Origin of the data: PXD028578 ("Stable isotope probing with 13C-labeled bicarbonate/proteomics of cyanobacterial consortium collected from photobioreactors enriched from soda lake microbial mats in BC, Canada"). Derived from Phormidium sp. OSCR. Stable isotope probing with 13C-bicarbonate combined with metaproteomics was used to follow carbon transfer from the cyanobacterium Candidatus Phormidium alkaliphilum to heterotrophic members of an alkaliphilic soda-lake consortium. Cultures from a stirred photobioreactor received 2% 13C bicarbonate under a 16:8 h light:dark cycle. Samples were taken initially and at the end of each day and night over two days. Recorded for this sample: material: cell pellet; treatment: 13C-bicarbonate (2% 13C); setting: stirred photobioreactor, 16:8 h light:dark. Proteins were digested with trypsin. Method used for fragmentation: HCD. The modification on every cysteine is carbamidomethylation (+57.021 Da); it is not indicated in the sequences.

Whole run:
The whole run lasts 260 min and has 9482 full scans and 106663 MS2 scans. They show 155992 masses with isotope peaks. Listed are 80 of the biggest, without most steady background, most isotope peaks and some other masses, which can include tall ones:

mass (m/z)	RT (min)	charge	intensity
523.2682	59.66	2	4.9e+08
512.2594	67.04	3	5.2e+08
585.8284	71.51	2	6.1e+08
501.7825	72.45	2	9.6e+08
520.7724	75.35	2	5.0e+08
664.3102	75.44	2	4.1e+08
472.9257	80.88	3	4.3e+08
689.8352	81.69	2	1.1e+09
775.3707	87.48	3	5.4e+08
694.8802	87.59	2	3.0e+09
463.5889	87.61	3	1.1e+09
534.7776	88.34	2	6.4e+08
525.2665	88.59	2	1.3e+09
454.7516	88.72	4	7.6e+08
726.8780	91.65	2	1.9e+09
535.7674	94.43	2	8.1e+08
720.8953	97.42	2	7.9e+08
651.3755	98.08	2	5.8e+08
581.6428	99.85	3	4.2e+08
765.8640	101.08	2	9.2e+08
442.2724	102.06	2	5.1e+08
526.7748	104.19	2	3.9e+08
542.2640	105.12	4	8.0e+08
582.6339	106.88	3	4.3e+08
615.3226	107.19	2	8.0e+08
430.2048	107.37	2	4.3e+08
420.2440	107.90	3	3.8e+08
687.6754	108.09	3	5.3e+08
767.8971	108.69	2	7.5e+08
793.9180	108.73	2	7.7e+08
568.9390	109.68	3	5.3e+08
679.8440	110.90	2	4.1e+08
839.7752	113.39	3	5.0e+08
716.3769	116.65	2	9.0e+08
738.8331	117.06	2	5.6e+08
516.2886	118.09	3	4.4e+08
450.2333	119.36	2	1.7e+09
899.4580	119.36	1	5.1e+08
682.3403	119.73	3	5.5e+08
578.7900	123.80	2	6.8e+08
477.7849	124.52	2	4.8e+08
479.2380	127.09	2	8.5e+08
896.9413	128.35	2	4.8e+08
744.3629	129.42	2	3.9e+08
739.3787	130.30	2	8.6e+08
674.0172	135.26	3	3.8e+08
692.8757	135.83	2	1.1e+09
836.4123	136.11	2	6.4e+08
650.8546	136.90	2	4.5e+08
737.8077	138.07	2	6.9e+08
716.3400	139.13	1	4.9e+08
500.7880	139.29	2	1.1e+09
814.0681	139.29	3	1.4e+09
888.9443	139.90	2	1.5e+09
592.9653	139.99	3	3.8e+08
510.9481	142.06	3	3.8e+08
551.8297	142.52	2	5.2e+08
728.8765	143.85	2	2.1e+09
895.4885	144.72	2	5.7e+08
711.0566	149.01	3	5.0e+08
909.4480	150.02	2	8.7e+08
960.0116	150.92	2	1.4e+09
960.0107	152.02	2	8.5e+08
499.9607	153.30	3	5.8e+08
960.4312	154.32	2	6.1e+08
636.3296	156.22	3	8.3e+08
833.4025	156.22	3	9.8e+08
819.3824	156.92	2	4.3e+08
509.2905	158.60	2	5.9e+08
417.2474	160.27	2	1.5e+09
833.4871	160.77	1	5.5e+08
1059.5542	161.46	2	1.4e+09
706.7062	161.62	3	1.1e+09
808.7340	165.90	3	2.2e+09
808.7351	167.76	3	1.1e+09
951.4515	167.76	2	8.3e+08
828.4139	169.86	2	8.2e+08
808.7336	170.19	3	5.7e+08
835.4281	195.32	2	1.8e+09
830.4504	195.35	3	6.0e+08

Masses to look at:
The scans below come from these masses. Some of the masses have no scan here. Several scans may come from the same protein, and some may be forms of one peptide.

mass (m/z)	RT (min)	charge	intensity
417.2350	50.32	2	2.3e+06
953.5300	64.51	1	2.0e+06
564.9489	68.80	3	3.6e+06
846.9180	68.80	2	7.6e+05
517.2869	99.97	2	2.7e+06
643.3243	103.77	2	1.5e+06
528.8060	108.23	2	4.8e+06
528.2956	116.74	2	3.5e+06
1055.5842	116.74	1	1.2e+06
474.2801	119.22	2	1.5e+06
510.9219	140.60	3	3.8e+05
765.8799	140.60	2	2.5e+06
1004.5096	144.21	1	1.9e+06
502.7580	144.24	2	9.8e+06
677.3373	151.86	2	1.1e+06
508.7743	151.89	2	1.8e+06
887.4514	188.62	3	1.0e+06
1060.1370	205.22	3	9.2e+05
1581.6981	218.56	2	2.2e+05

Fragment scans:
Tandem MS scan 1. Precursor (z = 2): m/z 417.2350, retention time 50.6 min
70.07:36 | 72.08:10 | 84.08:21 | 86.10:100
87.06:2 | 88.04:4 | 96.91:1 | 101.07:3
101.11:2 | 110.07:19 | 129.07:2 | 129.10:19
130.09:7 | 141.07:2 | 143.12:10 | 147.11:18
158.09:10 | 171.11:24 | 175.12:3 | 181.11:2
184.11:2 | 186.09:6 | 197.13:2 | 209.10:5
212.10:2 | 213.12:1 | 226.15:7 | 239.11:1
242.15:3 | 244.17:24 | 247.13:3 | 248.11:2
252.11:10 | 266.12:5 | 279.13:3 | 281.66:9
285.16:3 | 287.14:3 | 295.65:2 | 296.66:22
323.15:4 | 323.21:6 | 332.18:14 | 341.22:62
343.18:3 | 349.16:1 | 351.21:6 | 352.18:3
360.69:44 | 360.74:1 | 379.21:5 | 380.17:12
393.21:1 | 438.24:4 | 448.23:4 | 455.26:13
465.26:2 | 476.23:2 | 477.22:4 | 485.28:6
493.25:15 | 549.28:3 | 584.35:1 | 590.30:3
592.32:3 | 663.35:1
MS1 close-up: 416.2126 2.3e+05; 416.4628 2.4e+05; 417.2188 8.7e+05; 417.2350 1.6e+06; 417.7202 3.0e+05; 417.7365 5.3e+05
First choice: LGAHNPPK
Probability: 99%
Labelled peaks:
- 70.07: immonium P
- 84.08: immonium K-17
- 86.10: immonium L/I
- 87.06: immonium N
- 101.07: int GA-28
- 101.11: immonium K
- 110.07: immonium H
- 129.07: int GA
- 129.10: y1-18
- 130.09: y1-17
- 143.12: a2
- 147.11: y1
- 171.11: b2
- 181.11: int AH-28
- 184.11: int NP-28
- 209.10: int AH
- 212.10: int NP
- 226.15: y2-18
- 242.15: b3
- 244.17: y2
- 247.13: b5^2
- 252.11: int HN
- 266.12: int GAH
- 287.14: b6-17^2
- 295.65: b6^2
- 296.66: y5^2
- 323.15: int AHN
- 323.21: y3-18
- 332.18: y6^2
- 341.22: y3
- 349.16: int HNP
- 351.21: a4
- 352.18: y7-17^2
- 360.69: y7^2
- 379.21: b4
- 380.17: int GAHN
- 438.24: y4-17
- 455.26: y4
- 465.26: a5
- 476.23: b5-17
- 493.25: b5
- 590.30: b6
- 592.32: y5
- 663.35: y6

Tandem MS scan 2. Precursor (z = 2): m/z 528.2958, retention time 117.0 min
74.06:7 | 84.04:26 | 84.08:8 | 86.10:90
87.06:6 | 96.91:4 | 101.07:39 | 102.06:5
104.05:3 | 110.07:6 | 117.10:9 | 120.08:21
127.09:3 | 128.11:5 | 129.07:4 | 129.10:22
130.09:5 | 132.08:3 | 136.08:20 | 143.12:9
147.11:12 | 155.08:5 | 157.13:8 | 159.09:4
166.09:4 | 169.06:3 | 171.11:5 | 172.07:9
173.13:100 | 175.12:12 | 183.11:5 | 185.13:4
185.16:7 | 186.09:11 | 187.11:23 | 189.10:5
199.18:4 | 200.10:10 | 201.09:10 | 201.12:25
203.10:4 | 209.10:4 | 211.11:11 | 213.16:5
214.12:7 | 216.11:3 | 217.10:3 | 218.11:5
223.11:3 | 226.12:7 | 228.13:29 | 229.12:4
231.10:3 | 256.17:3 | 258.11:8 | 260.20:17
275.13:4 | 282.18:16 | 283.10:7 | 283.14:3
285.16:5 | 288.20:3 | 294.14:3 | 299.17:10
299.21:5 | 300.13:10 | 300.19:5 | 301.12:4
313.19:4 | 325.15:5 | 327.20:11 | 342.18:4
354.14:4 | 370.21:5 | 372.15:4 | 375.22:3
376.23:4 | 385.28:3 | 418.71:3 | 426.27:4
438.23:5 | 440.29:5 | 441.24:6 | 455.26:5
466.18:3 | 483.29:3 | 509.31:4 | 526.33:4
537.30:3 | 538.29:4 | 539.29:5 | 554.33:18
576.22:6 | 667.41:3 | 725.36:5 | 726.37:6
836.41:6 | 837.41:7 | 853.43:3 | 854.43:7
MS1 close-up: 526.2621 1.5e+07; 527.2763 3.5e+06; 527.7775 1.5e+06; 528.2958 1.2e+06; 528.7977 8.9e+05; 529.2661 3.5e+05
First choice: VQAAALINGQA
Probability: 99%
Labelled peaks:
- 84.04: immonium Q-17
- 86.10: immonium L/I
- 87.06: immonium N
- 101.07: immonium Q
- 200.10: y2-18
- 201.09: y2-17
- 211.11: b2-17
- 214.12: int AAA
- 218.11: y2
- 228.13: b2
- 256.17: int AAL
- 258.11: y3-17
- 275.13: y3
- 285.16: int ING
- 299.17: b3
- 300.13: int NGQ
- 327.20: int AAAL
- 342.18: int QAAA
- 370.21: b4
- 372.15: y4-17
- 441.24: b5
- 526.33: a6
- 537.30: b6-17
- 554.33: b6
- 667.41: b7

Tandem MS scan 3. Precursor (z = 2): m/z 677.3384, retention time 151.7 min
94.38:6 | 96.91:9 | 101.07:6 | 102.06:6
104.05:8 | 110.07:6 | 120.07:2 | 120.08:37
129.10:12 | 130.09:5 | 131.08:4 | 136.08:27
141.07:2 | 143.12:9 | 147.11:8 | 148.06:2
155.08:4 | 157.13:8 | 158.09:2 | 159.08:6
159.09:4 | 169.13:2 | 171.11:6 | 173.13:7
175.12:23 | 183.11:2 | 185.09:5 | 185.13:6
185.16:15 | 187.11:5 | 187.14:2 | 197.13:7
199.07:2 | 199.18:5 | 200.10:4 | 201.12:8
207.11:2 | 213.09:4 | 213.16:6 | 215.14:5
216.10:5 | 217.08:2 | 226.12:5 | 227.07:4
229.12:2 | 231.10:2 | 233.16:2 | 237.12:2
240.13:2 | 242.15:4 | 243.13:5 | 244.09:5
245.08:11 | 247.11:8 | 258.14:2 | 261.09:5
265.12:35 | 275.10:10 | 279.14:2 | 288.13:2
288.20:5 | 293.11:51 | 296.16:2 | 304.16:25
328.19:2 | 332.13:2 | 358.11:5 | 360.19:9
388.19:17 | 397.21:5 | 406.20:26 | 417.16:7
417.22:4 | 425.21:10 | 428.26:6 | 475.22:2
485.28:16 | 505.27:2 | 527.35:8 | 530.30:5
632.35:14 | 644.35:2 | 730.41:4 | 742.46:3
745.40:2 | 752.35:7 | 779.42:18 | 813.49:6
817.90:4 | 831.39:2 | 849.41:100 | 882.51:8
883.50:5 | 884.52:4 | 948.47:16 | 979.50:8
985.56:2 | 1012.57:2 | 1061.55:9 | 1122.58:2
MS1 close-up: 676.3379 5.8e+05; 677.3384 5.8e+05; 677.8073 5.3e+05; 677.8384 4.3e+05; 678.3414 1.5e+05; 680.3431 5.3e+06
First choice: EYIVPSVFDER
Probability: 99%
Labelled peaks:
- 102.06: a1
- 120.08: immonium F
- 136.08: immonium Y
- 158.09: y1-17
- 169.13: int VP-28
- 175.12: y1
- 185.09: int PS
- 185.16: int IV-28
- 187.11: int SV
- 197.13: int VP
- 213.16: int IV
- 217.08: int DE-28
- 227.07: int DE-18
- 245.08: int DE
- 265.12: a2
- 275.10: b2-18
- 293.11: b2
- 304.16: y2
- 388.19: b3-18
- 406.20: b3
- 425.21: y7^2
- 505.27: b4
- 752.35: y6
- 849.41: y7
- 948.47: y8
- 1061.55: y9

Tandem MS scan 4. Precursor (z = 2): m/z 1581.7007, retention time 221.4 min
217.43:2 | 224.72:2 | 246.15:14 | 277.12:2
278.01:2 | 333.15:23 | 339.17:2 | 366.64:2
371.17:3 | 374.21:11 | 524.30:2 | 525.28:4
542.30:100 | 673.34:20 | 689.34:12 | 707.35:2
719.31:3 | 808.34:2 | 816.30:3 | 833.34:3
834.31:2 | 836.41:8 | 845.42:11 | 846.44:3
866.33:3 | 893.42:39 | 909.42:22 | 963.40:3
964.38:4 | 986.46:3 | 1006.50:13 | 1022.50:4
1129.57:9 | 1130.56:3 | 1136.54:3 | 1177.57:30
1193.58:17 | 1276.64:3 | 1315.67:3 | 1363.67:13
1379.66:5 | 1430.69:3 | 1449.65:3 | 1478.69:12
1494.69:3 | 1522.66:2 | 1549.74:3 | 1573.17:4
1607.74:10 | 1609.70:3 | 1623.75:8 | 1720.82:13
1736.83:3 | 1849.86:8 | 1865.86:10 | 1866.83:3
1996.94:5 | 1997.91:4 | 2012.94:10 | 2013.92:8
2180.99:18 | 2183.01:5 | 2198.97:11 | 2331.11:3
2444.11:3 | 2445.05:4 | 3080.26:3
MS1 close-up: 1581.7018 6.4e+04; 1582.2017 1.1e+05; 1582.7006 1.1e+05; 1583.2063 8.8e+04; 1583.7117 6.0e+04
First choice: NAFVGDDGGM[+15.9949]WFELEDSVGNIGFM[+15.9949]PAQAR
Probability: 95%
Other contenders: NAFVGDDGGMW[+15.9949]FELEDSVGNIGFM[+15.9949]PAQAR - 5%
Labelled peaks (top candidate):
- 246.15: y2
- 277.12: int FE
- 333.15: b3
- 374.21: y3
- 525.28: y5-17
- 542.30: y5
- 689.34: y6
- 833.34: b9
- 836.41: y7
- 893.42: y8
- 1006.50: y9
- 1177.57: y11
- 1276.64: y12
- 1363.67: y13
- 1478.69: y14
- 1573.17: parent-17^2
- 1607.74: y15
- 1720.82: y16
- 1849.86: y17
- 1996.94: y18
- 2183.01: y19
- 2444.11: y22

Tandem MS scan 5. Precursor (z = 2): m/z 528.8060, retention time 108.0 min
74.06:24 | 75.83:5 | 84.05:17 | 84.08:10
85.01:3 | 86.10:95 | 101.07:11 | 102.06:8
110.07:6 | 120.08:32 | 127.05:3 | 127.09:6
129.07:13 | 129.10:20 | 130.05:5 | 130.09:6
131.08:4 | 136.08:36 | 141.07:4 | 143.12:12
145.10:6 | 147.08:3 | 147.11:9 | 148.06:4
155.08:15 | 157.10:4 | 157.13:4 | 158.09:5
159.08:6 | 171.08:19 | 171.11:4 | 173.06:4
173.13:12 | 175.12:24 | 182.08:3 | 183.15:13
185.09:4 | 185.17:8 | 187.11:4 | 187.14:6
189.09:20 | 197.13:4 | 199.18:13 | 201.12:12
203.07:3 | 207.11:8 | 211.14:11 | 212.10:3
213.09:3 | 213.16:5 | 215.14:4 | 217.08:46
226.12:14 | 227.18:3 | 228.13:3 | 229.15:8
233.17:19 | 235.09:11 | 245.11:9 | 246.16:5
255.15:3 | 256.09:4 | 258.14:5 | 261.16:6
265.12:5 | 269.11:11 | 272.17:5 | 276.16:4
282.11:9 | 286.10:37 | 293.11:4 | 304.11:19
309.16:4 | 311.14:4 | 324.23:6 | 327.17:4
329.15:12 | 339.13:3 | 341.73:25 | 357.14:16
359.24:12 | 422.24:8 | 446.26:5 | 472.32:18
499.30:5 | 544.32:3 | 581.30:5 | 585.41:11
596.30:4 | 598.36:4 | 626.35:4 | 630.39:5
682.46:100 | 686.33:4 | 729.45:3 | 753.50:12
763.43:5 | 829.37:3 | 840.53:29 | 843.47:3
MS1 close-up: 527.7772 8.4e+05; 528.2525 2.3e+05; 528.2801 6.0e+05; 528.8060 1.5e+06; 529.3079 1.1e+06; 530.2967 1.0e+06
First choice: TDSAPLIIAR
Probability: 99%
Labelled peaks:
- 74.06: a1
- 86.10: immonium L/I
- 131.08: int SA-28
- 141.07: int SA-18
- 158.09: y1-17
- 159.08: int SA
- 175.12: y1
- 183.15: int PL-28
- 189.09: a2
- 199.18: int LI-28
- 203.07: int DS
- 211.14: int PL
- 217.08: b2
- 227.18: int LI
- 246.16: y2
- 286.10: b3-18
- 304.11: b3
- 324.23: int PLI
- 341.73: y6^2
- 357.14: b4-18
- 359.24: y3
- 472.32: y4
- 585.41: y5
- 682.46: y6
- 753.50: y7
- 840.53: y8

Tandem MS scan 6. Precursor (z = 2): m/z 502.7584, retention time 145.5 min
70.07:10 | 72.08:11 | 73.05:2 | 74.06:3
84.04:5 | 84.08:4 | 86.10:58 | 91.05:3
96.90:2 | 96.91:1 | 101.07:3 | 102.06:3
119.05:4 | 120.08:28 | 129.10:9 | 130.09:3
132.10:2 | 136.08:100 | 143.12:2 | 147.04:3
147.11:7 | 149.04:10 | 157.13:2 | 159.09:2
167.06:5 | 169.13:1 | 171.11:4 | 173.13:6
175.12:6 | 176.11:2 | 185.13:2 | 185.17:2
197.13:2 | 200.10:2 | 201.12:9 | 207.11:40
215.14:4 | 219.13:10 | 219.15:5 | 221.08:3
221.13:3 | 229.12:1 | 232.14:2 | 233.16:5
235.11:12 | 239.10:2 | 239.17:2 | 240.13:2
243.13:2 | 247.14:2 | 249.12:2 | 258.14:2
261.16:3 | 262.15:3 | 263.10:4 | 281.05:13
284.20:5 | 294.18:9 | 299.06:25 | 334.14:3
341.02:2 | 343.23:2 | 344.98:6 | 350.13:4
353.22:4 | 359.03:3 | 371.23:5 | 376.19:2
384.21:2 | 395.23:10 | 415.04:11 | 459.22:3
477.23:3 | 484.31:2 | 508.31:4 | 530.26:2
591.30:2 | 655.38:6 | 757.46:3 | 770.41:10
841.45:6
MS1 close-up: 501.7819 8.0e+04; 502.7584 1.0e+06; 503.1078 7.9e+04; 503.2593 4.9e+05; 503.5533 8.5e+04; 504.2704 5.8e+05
First choice: YADFLTFK
Probability: 95%
Labelled peaks:
- 74.06: immonium T
- 84.08: immonium K-17
- 86.10: immonium L/I
- 120.08: immonium F
- 129.10: y1-18
- 130.09: y1-17
- 136.08: immonium Y
- 147.11: y1
- 197.13: int LT-18
- 207.11: a2
- 215.14: int LT
- 221.13: int TF-28
- 233.16: int FL-28
- 235.11: b2
- 249.12: int TF
- 261.16: int FL
- 263.10: int DF
- 294.18: y2
- 334.14: int ADF
- 350.13: b3
- 376.19: int DFL
- 395.23: y3
- 477.23: int DFLT
- 508.31: y4
- 655.38: y5
- 770.41: y6
- 841.45: y7

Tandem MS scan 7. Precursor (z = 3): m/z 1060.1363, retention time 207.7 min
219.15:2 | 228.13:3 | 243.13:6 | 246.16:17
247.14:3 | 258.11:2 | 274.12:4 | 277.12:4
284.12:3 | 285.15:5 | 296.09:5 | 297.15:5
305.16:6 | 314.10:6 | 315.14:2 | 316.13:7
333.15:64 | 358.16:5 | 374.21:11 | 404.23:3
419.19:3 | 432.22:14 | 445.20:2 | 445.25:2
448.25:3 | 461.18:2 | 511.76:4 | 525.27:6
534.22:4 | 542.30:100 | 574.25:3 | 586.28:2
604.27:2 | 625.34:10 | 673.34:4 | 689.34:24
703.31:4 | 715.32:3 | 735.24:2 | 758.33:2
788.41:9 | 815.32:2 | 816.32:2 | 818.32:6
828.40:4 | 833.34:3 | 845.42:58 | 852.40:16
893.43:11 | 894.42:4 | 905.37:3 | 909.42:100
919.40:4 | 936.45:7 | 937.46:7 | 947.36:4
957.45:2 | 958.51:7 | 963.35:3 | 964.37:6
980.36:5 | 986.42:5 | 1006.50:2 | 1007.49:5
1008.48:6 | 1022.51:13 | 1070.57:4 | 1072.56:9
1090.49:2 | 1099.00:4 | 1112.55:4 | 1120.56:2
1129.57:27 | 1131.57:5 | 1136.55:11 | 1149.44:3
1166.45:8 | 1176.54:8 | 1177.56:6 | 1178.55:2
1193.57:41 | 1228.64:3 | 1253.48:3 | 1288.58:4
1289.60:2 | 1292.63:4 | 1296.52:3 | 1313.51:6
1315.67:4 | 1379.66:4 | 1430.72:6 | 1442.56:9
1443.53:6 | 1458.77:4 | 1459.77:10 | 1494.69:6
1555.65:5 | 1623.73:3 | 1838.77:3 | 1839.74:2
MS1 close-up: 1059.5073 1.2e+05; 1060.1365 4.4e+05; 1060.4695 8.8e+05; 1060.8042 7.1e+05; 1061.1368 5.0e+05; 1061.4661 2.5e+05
Compared with scan 4, the neutral mass is about 16.00 Da heavier. Recurring here: scan 4's b3, b9, y2, y3 and y5. Shifted by that mass: that scan's y7 to 852.40, y8 to 909.42, y9 to 1022.51, y11 to 1193.57, y12 to 1292.63.
First choice: NAFVGDDGGM[+15.9949]WFELEDSVGNIGFM[+31.9898]PAQAR
Probability: 70%
Other contenders: none of these - 30%
Labelled peaks:
- 219.15: int FV-28
- 228.13: int NI
- 243.13: int EL
- 246.16: y2
- 247.14: int FV
- 277.12: int FE
- 285.15: int GNI
- 297.15: int PAQ
- 305.16: a3
- 315.14: b3-18
- 316.13: b3-17
- 333.15: b3
- 358.16: int LED
- 374.21: y3
- 404.23: a4
- 419.19: int FVGD
- 432.22: b4
- 445.25: y4
- 511.76: y9^2
- 525.27: y5-17
- 542.30: y5
- 604.27: b6
- 815.32: b9-18
- 816.32: b9-17
- 833.34: b9
- 852.40: y7
- 909.42: y8
- 963.35: b10-17
- 1022.51: y9
- 1136.55: y10
- 1166.45: b11
- 1176.54: y11-17
- 1193.57: y11
- 1292.63: y12
- 1313.51: b12
- 1379.66: y13
- 1442.56: b13
- 1494.69: y14
- 1555.65: b14
- 1623.73: y15

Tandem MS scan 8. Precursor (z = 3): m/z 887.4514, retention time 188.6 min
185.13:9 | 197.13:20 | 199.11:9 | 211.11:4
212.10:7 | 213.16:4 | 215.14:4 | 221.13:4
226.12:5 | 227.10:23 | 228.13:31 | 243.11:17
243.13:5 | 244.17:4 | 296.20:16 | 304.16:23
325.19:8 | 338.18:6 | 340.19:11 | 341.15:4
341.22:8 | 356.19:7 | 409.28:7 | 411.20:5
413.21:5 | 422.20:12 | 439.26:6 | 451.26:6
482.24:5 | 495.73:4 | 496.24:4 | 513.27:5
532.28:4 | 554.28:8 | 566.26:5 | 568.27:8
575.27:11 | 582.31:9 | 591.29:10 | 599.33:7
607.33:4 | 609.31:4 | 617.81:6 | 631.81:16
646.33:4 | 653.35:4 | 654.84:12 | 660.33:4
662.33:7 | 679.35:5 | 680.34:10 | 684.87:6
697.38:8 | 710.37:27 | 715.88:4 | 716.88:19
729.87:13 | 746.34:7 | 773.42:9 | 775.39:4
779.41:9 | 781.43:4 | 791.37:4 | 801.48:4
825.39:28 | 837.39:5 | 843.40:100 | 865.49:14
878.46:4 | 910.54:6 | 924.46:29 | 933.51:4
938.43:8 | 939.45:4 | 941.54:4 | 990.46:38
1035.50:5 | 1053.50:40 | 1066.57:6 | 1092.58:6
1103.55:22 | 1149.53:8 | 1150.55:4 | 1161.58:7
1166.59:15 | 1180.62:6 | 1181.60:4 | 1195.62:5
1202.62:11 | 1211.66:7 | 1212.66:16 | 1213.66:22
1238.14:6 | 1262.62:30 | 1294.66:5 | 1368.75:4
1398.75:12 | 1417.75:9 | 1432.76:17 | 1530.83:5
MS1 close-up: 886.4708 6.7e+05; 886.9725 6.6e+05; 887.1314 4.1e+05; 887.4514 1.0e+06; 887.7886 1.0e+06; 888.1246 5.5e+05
First choice: TPETHPQFPNLPVVLFPGNVGDER
Probability: 99%
Labelled peaks:
- 199.11: b2
- 296.20: int PVV
- 304.16: y2
- 325.19: int PNL
- 409.28: int LPVV
- 422.20: y8^2
- 495.73: y9^2
- 496.24: y9^2 isotope
- 566.26: b5
- 575.27: y5
- 631.81: b11^2
- 680.34: b12^2
- 729.87: b13^2
- 746.34: y7
- 779.41: b14^2
- 791.37: b7
- 825.39: y8-18
- 843.40: y8
- 938.43: b8
- 990.46: y9
- 1035.50: b9
- 1103.55: y10
- 1149.53: b10
- 1202.62: y11
- 1262.62: b11
- 1398.75: y13

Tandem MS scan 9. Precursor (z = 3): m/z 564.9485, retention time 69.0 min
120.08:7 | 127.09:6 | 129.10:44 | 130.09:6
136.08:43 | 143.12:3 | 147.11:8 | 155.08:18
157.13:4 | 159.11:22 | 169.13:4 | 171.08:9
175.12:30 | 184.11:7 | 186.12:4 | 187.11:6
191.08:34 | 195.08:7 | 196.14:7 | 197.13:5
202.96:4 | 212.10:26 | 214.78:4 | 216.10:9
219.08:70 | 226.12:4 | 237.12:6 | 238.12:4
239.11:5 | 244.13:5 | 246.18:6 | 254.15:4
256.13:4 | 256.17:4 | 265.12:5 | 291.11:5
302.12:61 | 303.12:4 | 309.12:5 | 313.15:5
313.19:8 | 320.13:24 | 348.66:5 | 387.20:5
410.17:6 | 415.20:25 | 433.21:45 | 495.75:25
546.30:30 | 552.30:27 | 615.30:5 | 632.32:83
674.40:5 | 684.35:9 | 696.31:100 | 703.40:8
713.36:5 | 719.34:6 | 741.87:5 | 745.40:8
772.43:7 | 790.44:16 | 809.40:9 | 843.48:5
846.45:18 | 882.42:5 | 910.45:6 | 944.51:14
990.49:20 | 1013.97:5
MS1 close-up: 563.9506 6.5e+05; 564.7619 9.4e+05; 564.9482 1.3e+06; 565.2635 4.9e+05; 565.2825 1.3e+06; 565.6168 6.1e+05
First choice: NPNTYLGSGDKLGSNR
Probability: 99%
Labelled peaks:
- 136.08: immonium Y
- 175.12: y1
- 184.11: a2
- 195.08: b2-17
- 212.10: b2
- 309.12: b3-17
- 313.15: int PNT
- 410.17: b4-17
- 415.20: y4-18
- 433.21: y4
- 495.75: y10^2
- 546.30: y5
- 552.30: y11^2
- 674.40: y6
- 684.35: y13^2
- 846.45: y8
- 990.49: y10

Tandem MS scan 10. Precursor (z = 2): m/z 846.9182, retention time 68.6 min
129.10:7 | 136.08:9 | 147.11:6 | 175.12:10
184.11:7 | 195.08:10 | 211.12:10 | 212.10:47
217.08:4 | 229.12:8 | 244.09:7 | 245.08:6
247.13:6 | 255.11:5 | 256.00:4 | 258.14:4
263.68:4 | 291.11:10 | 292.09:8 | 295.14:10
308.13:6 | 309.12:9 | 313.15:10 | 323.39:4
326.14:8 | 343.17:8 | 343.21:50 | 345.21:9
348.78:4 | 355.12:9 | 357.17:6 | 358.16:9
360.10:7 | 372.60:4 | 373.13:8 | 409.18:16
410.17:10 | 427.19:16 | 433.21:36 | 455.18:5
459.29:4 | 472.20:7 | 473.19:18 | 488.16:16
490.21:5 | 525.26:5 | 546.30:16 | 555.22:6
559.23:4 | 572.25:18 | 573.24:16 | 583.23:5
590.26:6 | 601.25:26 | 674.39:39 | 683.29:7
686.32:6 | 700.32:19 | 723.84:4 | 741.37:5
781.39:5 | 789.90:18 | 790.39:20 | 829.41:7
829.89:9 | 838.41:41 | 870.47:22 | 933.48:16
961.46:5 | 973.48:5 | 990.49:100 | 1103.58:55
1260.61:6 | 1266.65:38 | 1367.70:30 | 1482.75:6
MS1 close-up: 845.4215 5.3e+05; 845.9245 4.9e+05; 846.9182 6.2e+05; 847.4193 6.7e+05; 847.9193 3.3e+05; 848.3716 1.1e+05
Same neutral mass as scan 9, at another charge and at about the same time. Shared peaks include that scan's b2, y1, y4, y5, y6 and y10.
First choice: NPNTYLGSGDKLGSNR
Probability: 99%
Labelled peaks:
- 136.08: immonium Y
- 175.12: y1
- 184.11: a2
- 195.08: b2-17
- 212.10: b2
- 258.14: int LGS
- 295.14: int PNT-18
- 308.13: b3-18
- 309.12: b3-17
- 313.15: int PNT
- 326.14: b3
- 409.18: b4-18
- 410.17: b4-17
- 427.19: b4
- 433.21: y4
- 546.30: y5
- 572.25: b5-18
- 573.24: b5-17
- 590.26: b5
- 674.39: y6
- 686.32: b6-17
- 741.37: y14^2
- 781.39: y15-17^2
- 789.90: y15^2
- 790.39: y15^2 isotope
- 829.41: y8-17
- 838.41: parent-17^2
- 933.48: y9
- 973.48: y10-17
- 990.49: y10
- 1103.58: y11
- 1260.61: b12
- 1266.65: y12
- 1367.70: y13

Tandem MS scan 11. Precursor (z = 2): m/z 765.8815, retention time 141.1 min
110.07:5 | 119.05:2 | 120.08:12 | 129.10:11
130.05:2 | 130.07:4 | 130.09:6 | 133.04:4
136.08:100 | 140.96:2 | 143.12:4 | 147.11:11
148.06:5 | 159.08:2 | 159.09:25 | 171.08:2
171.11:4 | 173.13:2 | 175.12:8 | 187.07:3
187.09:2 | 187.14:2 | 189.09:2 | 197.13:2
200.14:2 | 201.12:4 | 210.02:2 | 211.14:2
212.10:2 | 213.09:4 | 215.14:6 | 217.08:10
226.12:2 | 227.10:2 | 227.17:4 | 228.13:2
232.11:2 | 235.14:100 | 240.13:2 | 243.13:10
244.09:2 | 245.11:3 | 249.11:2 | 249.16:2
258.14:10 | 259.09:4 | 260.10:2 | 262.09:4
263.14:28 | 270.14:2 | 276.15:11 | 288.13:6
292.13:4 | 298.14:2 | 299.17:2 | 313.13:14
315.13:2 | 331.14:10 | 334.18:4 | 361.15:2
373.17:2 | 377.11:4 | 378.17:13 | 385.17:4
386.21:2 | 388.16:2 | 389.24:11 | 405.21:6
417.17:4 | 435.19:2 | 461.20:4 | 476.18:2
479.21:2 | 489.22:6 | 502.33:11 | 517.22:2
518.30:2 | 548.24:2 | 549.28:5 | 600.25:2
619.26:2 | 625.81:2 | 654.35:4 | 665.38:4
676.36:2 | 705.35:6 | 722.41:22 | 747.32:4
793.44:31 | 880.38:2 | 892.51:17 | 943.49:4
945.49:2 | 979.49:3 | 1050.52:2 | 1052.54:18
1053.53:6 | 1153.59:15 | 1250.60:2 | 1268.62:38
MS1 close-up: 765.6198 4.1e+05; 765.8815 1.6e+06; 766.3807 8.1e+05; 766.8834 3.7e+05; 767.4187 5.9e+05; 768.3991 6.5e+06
First choice: YVDTCVAGYLIEK
Probability: 99%
Labelled peaks:
- 129.10: y1-18
- 130.09: y1-17
- 133.04: immonium C(cam)
- 136.08: immonium Y
- 143.12: int VA-28
- 147.11: y1
- 171.11: int VA
- 189.09: int DT-28
- 215.14: int IE-28
- 217.08: int DT
- 227.17: int LI
- 228.13: int VAG
- 232.11: int CV-28
- 235.14: a2
- 243.13: int IE
- 258.14: y2-18
- 260.10: int CV
- 262.09: int TC
- 263.14: b2
- 276.15: y2
- 292.13: int AGY
- 331.14: int CVA
- 334.18: int GYL
- 361.15: int TCV
- 377.11: int DTC
- 378.17: b3
- 389.24: y3
- 405.21: int AGYL
- 461.20: b4-18
- 476.18: int VDTC
- 479.21: b4
- 502.33: y4
- 625.81: y11-18^2
- 665.38: y5
- 722.41: y6
- 793.44: y7
- 892.51: y8
- 1052.54: y9
- 1153.59: y10
- 1268.62: y11

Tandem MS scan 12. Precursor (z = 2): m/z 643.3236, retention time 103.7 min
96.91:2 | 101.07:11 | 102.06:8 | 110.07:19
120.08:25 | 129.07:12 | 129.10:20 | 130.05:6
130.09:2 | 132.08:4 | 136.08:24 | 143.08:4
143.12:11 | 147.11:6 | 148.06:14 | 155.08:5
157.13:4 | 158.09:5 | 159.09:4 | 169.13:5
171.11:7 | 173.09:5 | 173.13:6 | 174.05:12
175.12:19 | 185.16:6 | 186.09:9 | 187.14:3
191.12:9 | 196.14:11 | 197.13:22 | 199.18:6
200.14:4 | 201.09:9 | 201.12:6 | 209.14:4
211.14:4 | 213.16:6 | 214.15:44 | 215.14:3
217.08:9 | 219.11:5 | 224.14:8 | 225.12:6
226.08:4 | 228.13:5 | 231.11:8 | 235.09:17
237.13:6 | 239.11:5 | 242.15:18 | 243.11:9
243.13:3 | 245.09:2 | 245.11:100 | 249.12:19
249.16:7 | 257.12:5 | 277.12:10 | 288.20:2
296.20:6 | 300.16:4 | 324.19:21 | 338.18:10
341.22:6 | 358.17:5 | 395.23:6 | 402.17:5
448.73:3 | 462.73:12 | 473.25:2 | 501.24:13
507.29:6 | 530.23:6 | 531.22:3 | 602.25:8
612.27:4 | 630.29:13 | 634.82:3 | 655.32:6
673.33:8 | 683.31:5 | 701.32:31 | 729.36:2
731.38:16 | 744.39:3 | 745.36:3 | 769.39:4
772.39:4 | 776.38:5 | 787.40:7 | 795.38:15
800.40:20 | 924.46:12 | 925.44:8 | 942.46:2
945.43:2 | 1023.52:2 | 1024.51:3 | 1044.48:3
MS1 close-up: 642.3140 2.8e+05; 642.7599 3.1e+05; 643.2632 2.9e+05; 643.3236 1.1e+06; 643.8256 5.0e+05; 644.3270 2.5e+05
First choice: QIVAEYTHVPE
Probability: 99%
Labelled peaks:
- 101.07: a1
- 102.06: immonium E
- 110.07: immonium H
- 130.05: y1-18
- 136.08: immonium Y
- 148.06: y1
- 214.15: a2
- 224.14: b2-18
- 225.12: b2-17
- 242.15: b2
- 245.11: y2
- 300.16: int VAE
- 324.19: b3-17
- 338.18: int THV
- 341.22: b3
- 395.23: b4-17
- 402.17: int YTH
- 462.73: b8-18^2
- 501.24: int YTHV
- 531.22: int EYTH
- 745.36: y6
- 787.40: b7-18
- 924.46: b8-18
- 925.44: b8-17
- 942.46: b8
- 945.43: y8
- 1023.52: b9-18
- 1024.51: b9-17

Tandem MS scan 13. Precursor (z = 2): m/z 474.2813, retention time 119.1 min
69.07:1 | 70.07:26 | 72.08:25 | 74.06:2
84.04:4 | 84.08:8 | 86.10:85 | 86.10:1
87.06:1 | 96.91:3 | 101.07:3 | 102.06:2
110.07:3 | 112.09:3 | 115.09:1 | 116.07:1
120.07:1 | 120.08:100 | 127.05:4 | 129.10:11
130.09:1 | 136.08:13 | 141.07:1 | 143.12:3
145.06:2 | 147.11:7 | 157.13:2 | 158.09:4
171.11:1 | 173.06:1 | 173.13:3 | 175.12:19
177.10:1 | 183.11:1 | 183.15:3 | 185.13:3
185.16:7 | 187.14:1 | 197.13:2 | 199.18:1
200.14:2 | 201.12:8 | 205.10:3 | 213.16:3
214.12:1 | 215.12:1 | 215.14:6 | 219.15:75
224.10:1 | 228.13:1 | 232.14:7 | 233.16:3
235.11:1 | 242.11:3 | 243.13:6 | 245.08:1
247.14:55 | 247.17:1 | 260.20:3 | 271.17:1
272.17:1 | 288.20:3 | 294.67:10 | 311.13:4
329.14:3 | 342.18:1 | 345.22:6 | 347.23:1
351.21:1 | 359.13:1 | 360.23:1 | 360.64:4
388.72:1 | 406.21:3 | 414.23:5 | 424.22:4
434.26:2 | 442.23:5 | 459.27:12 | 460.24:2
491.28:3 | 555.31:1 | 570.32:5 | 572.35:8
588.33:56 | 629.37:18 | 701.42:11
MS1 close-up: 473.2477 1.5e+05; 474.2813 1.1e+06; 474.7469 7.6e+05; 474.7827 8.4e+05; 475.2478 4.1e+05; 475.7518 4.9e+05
First choice: FVIPGSSLK
Probability: 99%
Labelled peaks:
- 70.07: immonium P
- 72.08: immonium V
- 84.08: immonium K-17
- 86.10: immonium L/I
- 120.08: immonium F
- 127.05: int GS-18
- 129.10: y1-18
- 130.09: y1-17
- 145.06: int GS
- 147.11: y1
- 173.13: int SL-28
- 183.11: int SL-18
- 185.16: int VI-28
- 201.12: int SL
- 213.16: int VI
- 219.15: a2
- 224.10: int PGS-18
- 242.11: int PGS
- 247.14: b2
- 260.20: y2
- 294.67: y6^2
- 329.14: int PGSS
- 347.23: y3
- 351.21: y7^2
- 360.23: b3
- 434.26: y4
- 442.23: int PGSSL
- 491.28: y5
- 570.32: y6-18
- 588.33: y6
- 701.42: y7
Probable co-eluting peptide: GDFGINIGR (2+), giving b2 173.06, y1 175.12, y2 232.14, y3 345.22, y4 459.27, y5 572.35, y6 629.37

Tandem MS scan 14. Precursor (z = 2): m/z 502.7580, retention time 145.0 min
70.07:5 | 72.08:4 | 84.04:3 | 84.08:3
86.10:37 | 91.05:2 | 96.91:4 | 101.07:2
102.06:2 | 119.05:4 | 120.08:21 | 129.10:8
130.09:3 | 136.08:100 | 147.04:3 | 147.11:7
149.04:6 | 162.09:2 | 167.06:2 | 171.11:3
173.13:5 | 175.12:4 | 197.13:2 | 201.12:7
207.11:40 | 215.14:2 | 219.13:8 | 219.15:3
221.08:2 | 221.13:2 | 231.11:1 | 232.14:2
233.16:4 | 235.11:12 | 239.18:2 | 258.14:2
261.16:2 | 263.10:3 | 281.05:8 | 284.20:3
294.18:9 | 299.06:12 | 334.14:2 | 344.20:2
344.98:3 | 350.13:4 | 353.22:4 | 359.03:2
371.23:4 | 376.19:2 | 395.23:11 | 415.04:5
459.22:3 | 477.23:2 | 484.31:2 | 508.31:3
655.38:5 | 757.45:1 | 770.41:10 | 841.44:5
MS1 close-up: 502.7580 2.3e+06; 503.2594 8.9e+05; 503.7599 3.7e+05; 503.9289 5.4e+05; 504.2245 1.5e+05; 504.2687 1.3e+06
The same precursor as scan 6. The peaks in common include scan 6's b3, y1, y2, y3, y4, y5, y6 and y7.
First choice: YADFLTFK
Probability: 99%
Labelled peaks:
- 84.08: immonium K-17
- 86.10: immonium L/I
- 120.08: immonium F
- 129.10: y1-18
- 130.09: y1-17
- 136.08: immonium Y
- 147.11: y1
- 197.13: int LT-18
- 207.11: a2
- 215.14: int LT
- 233.16: int FL-28
- 235.11: b2
- 261.16: int FL
- 263.10: int DF
- 294.18: y2
- 334.14: int ADF
- 350.13: b3
- 376.19: int DFL
- 395.23: y3
- 477.23: int DFLT
- 508.31: y4
- 655.38: y5
- 770.41: y6
- 841.44: y7

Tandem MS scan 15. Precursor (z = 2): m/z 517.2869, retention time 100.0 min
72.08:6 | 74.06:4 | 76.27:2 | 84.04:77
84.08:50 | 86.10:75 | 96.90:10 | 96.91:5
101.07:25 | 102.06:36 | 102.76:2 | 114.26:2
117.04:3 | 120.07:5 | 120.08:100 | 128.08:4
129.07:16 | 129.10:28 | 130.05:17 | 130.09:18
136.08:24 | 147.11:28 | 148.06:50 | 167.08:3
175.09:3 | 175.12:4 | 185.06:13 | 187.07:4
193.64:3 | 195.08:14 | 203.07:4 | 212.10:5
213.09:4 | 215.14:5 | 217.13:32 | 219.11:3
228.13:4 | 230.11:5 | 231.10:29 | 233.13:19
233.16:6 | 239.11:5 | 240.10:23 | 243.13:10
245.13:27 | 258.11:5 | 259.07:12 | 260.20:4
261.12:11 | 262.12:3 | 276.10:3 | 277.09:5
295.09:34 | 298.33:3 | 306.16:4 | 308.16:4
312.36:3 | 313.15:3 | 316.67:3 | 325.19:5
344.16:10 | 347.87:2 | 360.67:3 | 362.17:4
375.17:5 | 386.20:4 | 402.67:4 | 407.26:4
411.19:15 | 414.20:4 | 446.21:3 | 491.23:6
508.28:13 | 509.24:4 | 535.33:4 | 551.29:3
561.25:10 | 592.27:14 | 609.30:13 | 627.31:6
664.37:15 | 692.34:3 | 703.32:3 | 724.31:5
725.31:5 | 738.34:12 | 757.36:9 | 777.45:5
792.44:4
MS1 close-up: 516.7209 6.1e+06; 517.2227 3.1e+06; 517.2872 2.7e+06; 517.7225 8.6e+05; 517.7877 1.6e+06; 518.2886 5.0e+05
First choice: QQIEQFIK
Probability: 99%
Labelled peaks:
- 84.04: immonium E-18
- 84.08: immonium K-17
- 86.10: immonium L/I
- 101.07: a1
- 102.06: immonium E
- 120.08: immonium F
- 129.10: y1-18
- 130.09: y1-17
- 147.11: y1
- 239.11: b2-18
- 240.10: b2-17
- 260.20: y2
- 407.26: y3
- 508.28: parent-18^2
- 535.33: y4
- 609.30: b5-18
- 627.31: b5
- 664.37: y5
- 757.36: b6-17
- 777.45: y6

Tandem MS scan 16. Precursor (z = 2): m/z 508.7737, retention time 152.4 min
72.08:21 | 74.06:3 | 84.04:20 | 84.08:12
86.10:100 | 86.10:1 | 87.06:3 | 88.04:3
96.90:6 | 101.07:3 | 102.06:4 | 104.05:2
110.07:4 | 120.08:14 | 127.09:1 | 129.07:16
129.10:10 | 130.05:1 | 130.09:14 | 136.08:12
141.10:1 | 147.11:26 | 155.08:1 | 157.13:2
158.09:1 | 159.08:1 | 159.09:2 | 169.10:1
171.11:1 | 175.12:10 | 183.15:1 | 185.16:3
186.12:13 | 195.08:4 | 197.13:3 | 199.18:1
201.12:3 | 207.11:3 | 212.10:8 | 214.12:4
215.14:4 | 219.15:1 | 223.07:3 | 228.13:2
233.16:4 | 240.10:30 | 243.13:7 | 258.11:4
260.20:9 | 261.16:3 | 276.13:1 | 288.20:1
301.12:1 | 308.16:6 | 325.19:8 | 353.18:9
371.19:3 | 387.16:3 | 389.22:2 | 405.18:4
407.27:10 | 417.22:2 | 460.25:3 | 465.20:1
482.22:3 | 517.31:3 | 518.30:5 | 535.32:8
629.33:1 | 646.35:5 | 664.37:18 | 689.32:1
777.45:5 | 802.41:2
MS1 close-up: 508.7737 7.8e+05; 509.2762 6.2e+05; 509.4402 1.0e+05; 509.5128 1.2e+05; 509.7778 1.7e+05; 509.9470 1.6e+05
Relative to scan 15, this peptide measures about 17.03 Da lighter. Shared peaks include scan 15's y1, y2, y3, y4, y5 and y6.
First choice: [-17.0265]-QQIEQFIK
Probability: 99%
Labelled peaks:
- 84.04: a1
- 84.08: immonium K-17
- 86.10: immonium L/I
- 101.07: immonium Q
- 102.06: immonium E
- 120.08: immonium F
- 129.10: y1-18
- 130.09: y1-17
- 147.11: y1
- 212.10: a2
- 215.14: int IE-28
- 223.07: b2-17
- 233.16: int FI-28
- 240.10: b2
- 243.13: int IE
- 258.11: int EQ
- 260.20: y2
- 261.16: int FI
- 276.13: int QF
- 325.19: a3
- 353.18: b3
- 371.19: int QIE
- 387.16: int EQF-18
- 389.22: int QFI
- 405.18: int EQF
- 407.27: y3
- 465.20: b4-17
- 482.22: b4
- 517.31: y4-18
- 535.32: y4
- 646.35: y5-18
- 664.37: y5
- 777.45: y6

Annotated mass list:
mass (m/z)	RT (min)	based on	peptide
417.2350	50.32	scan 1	LGAHNPPK
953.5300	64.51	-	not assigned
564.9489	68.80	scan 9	NPNTYLGSGDKLGSNR
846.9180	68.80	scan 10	NPNTYLGSGDKLGSNR
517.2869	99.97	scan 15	QQIEQFIK
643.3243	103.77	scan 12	QIVAEYTHVPE
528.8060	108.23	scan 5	TDSAPLIIAR
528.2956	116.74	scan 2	VQAAALINGQA
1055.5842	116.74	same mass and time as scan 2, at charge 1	VQAAALINGQA
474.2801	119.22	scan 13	FVIPGSSLK
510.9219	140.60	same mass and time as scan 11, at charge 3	YVDTCVAGYLIEK
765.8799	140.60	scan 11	YVDTCVAGYLIEK
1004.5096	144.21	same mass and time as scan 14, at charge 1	YADFLTFK
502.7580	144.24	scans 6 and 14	YADFLTFK
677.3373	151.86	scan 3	EYIVPSVFDER
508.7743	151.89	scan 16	[-17.0265]-QQIEQFIK
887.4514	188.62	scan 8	TPETHPQFPNLPVVLFPGNVGDER
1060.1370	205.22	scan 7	NAFVGDDGGM[+15.9949]WFELEDSVGNIGFM[+31.9898]PAQAR (uncertain)
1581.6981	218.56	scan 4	NAFVGDDGGM[+15.9949]WFELEDSVGNIGFM[+15.9949]PAQAR (site uncertain)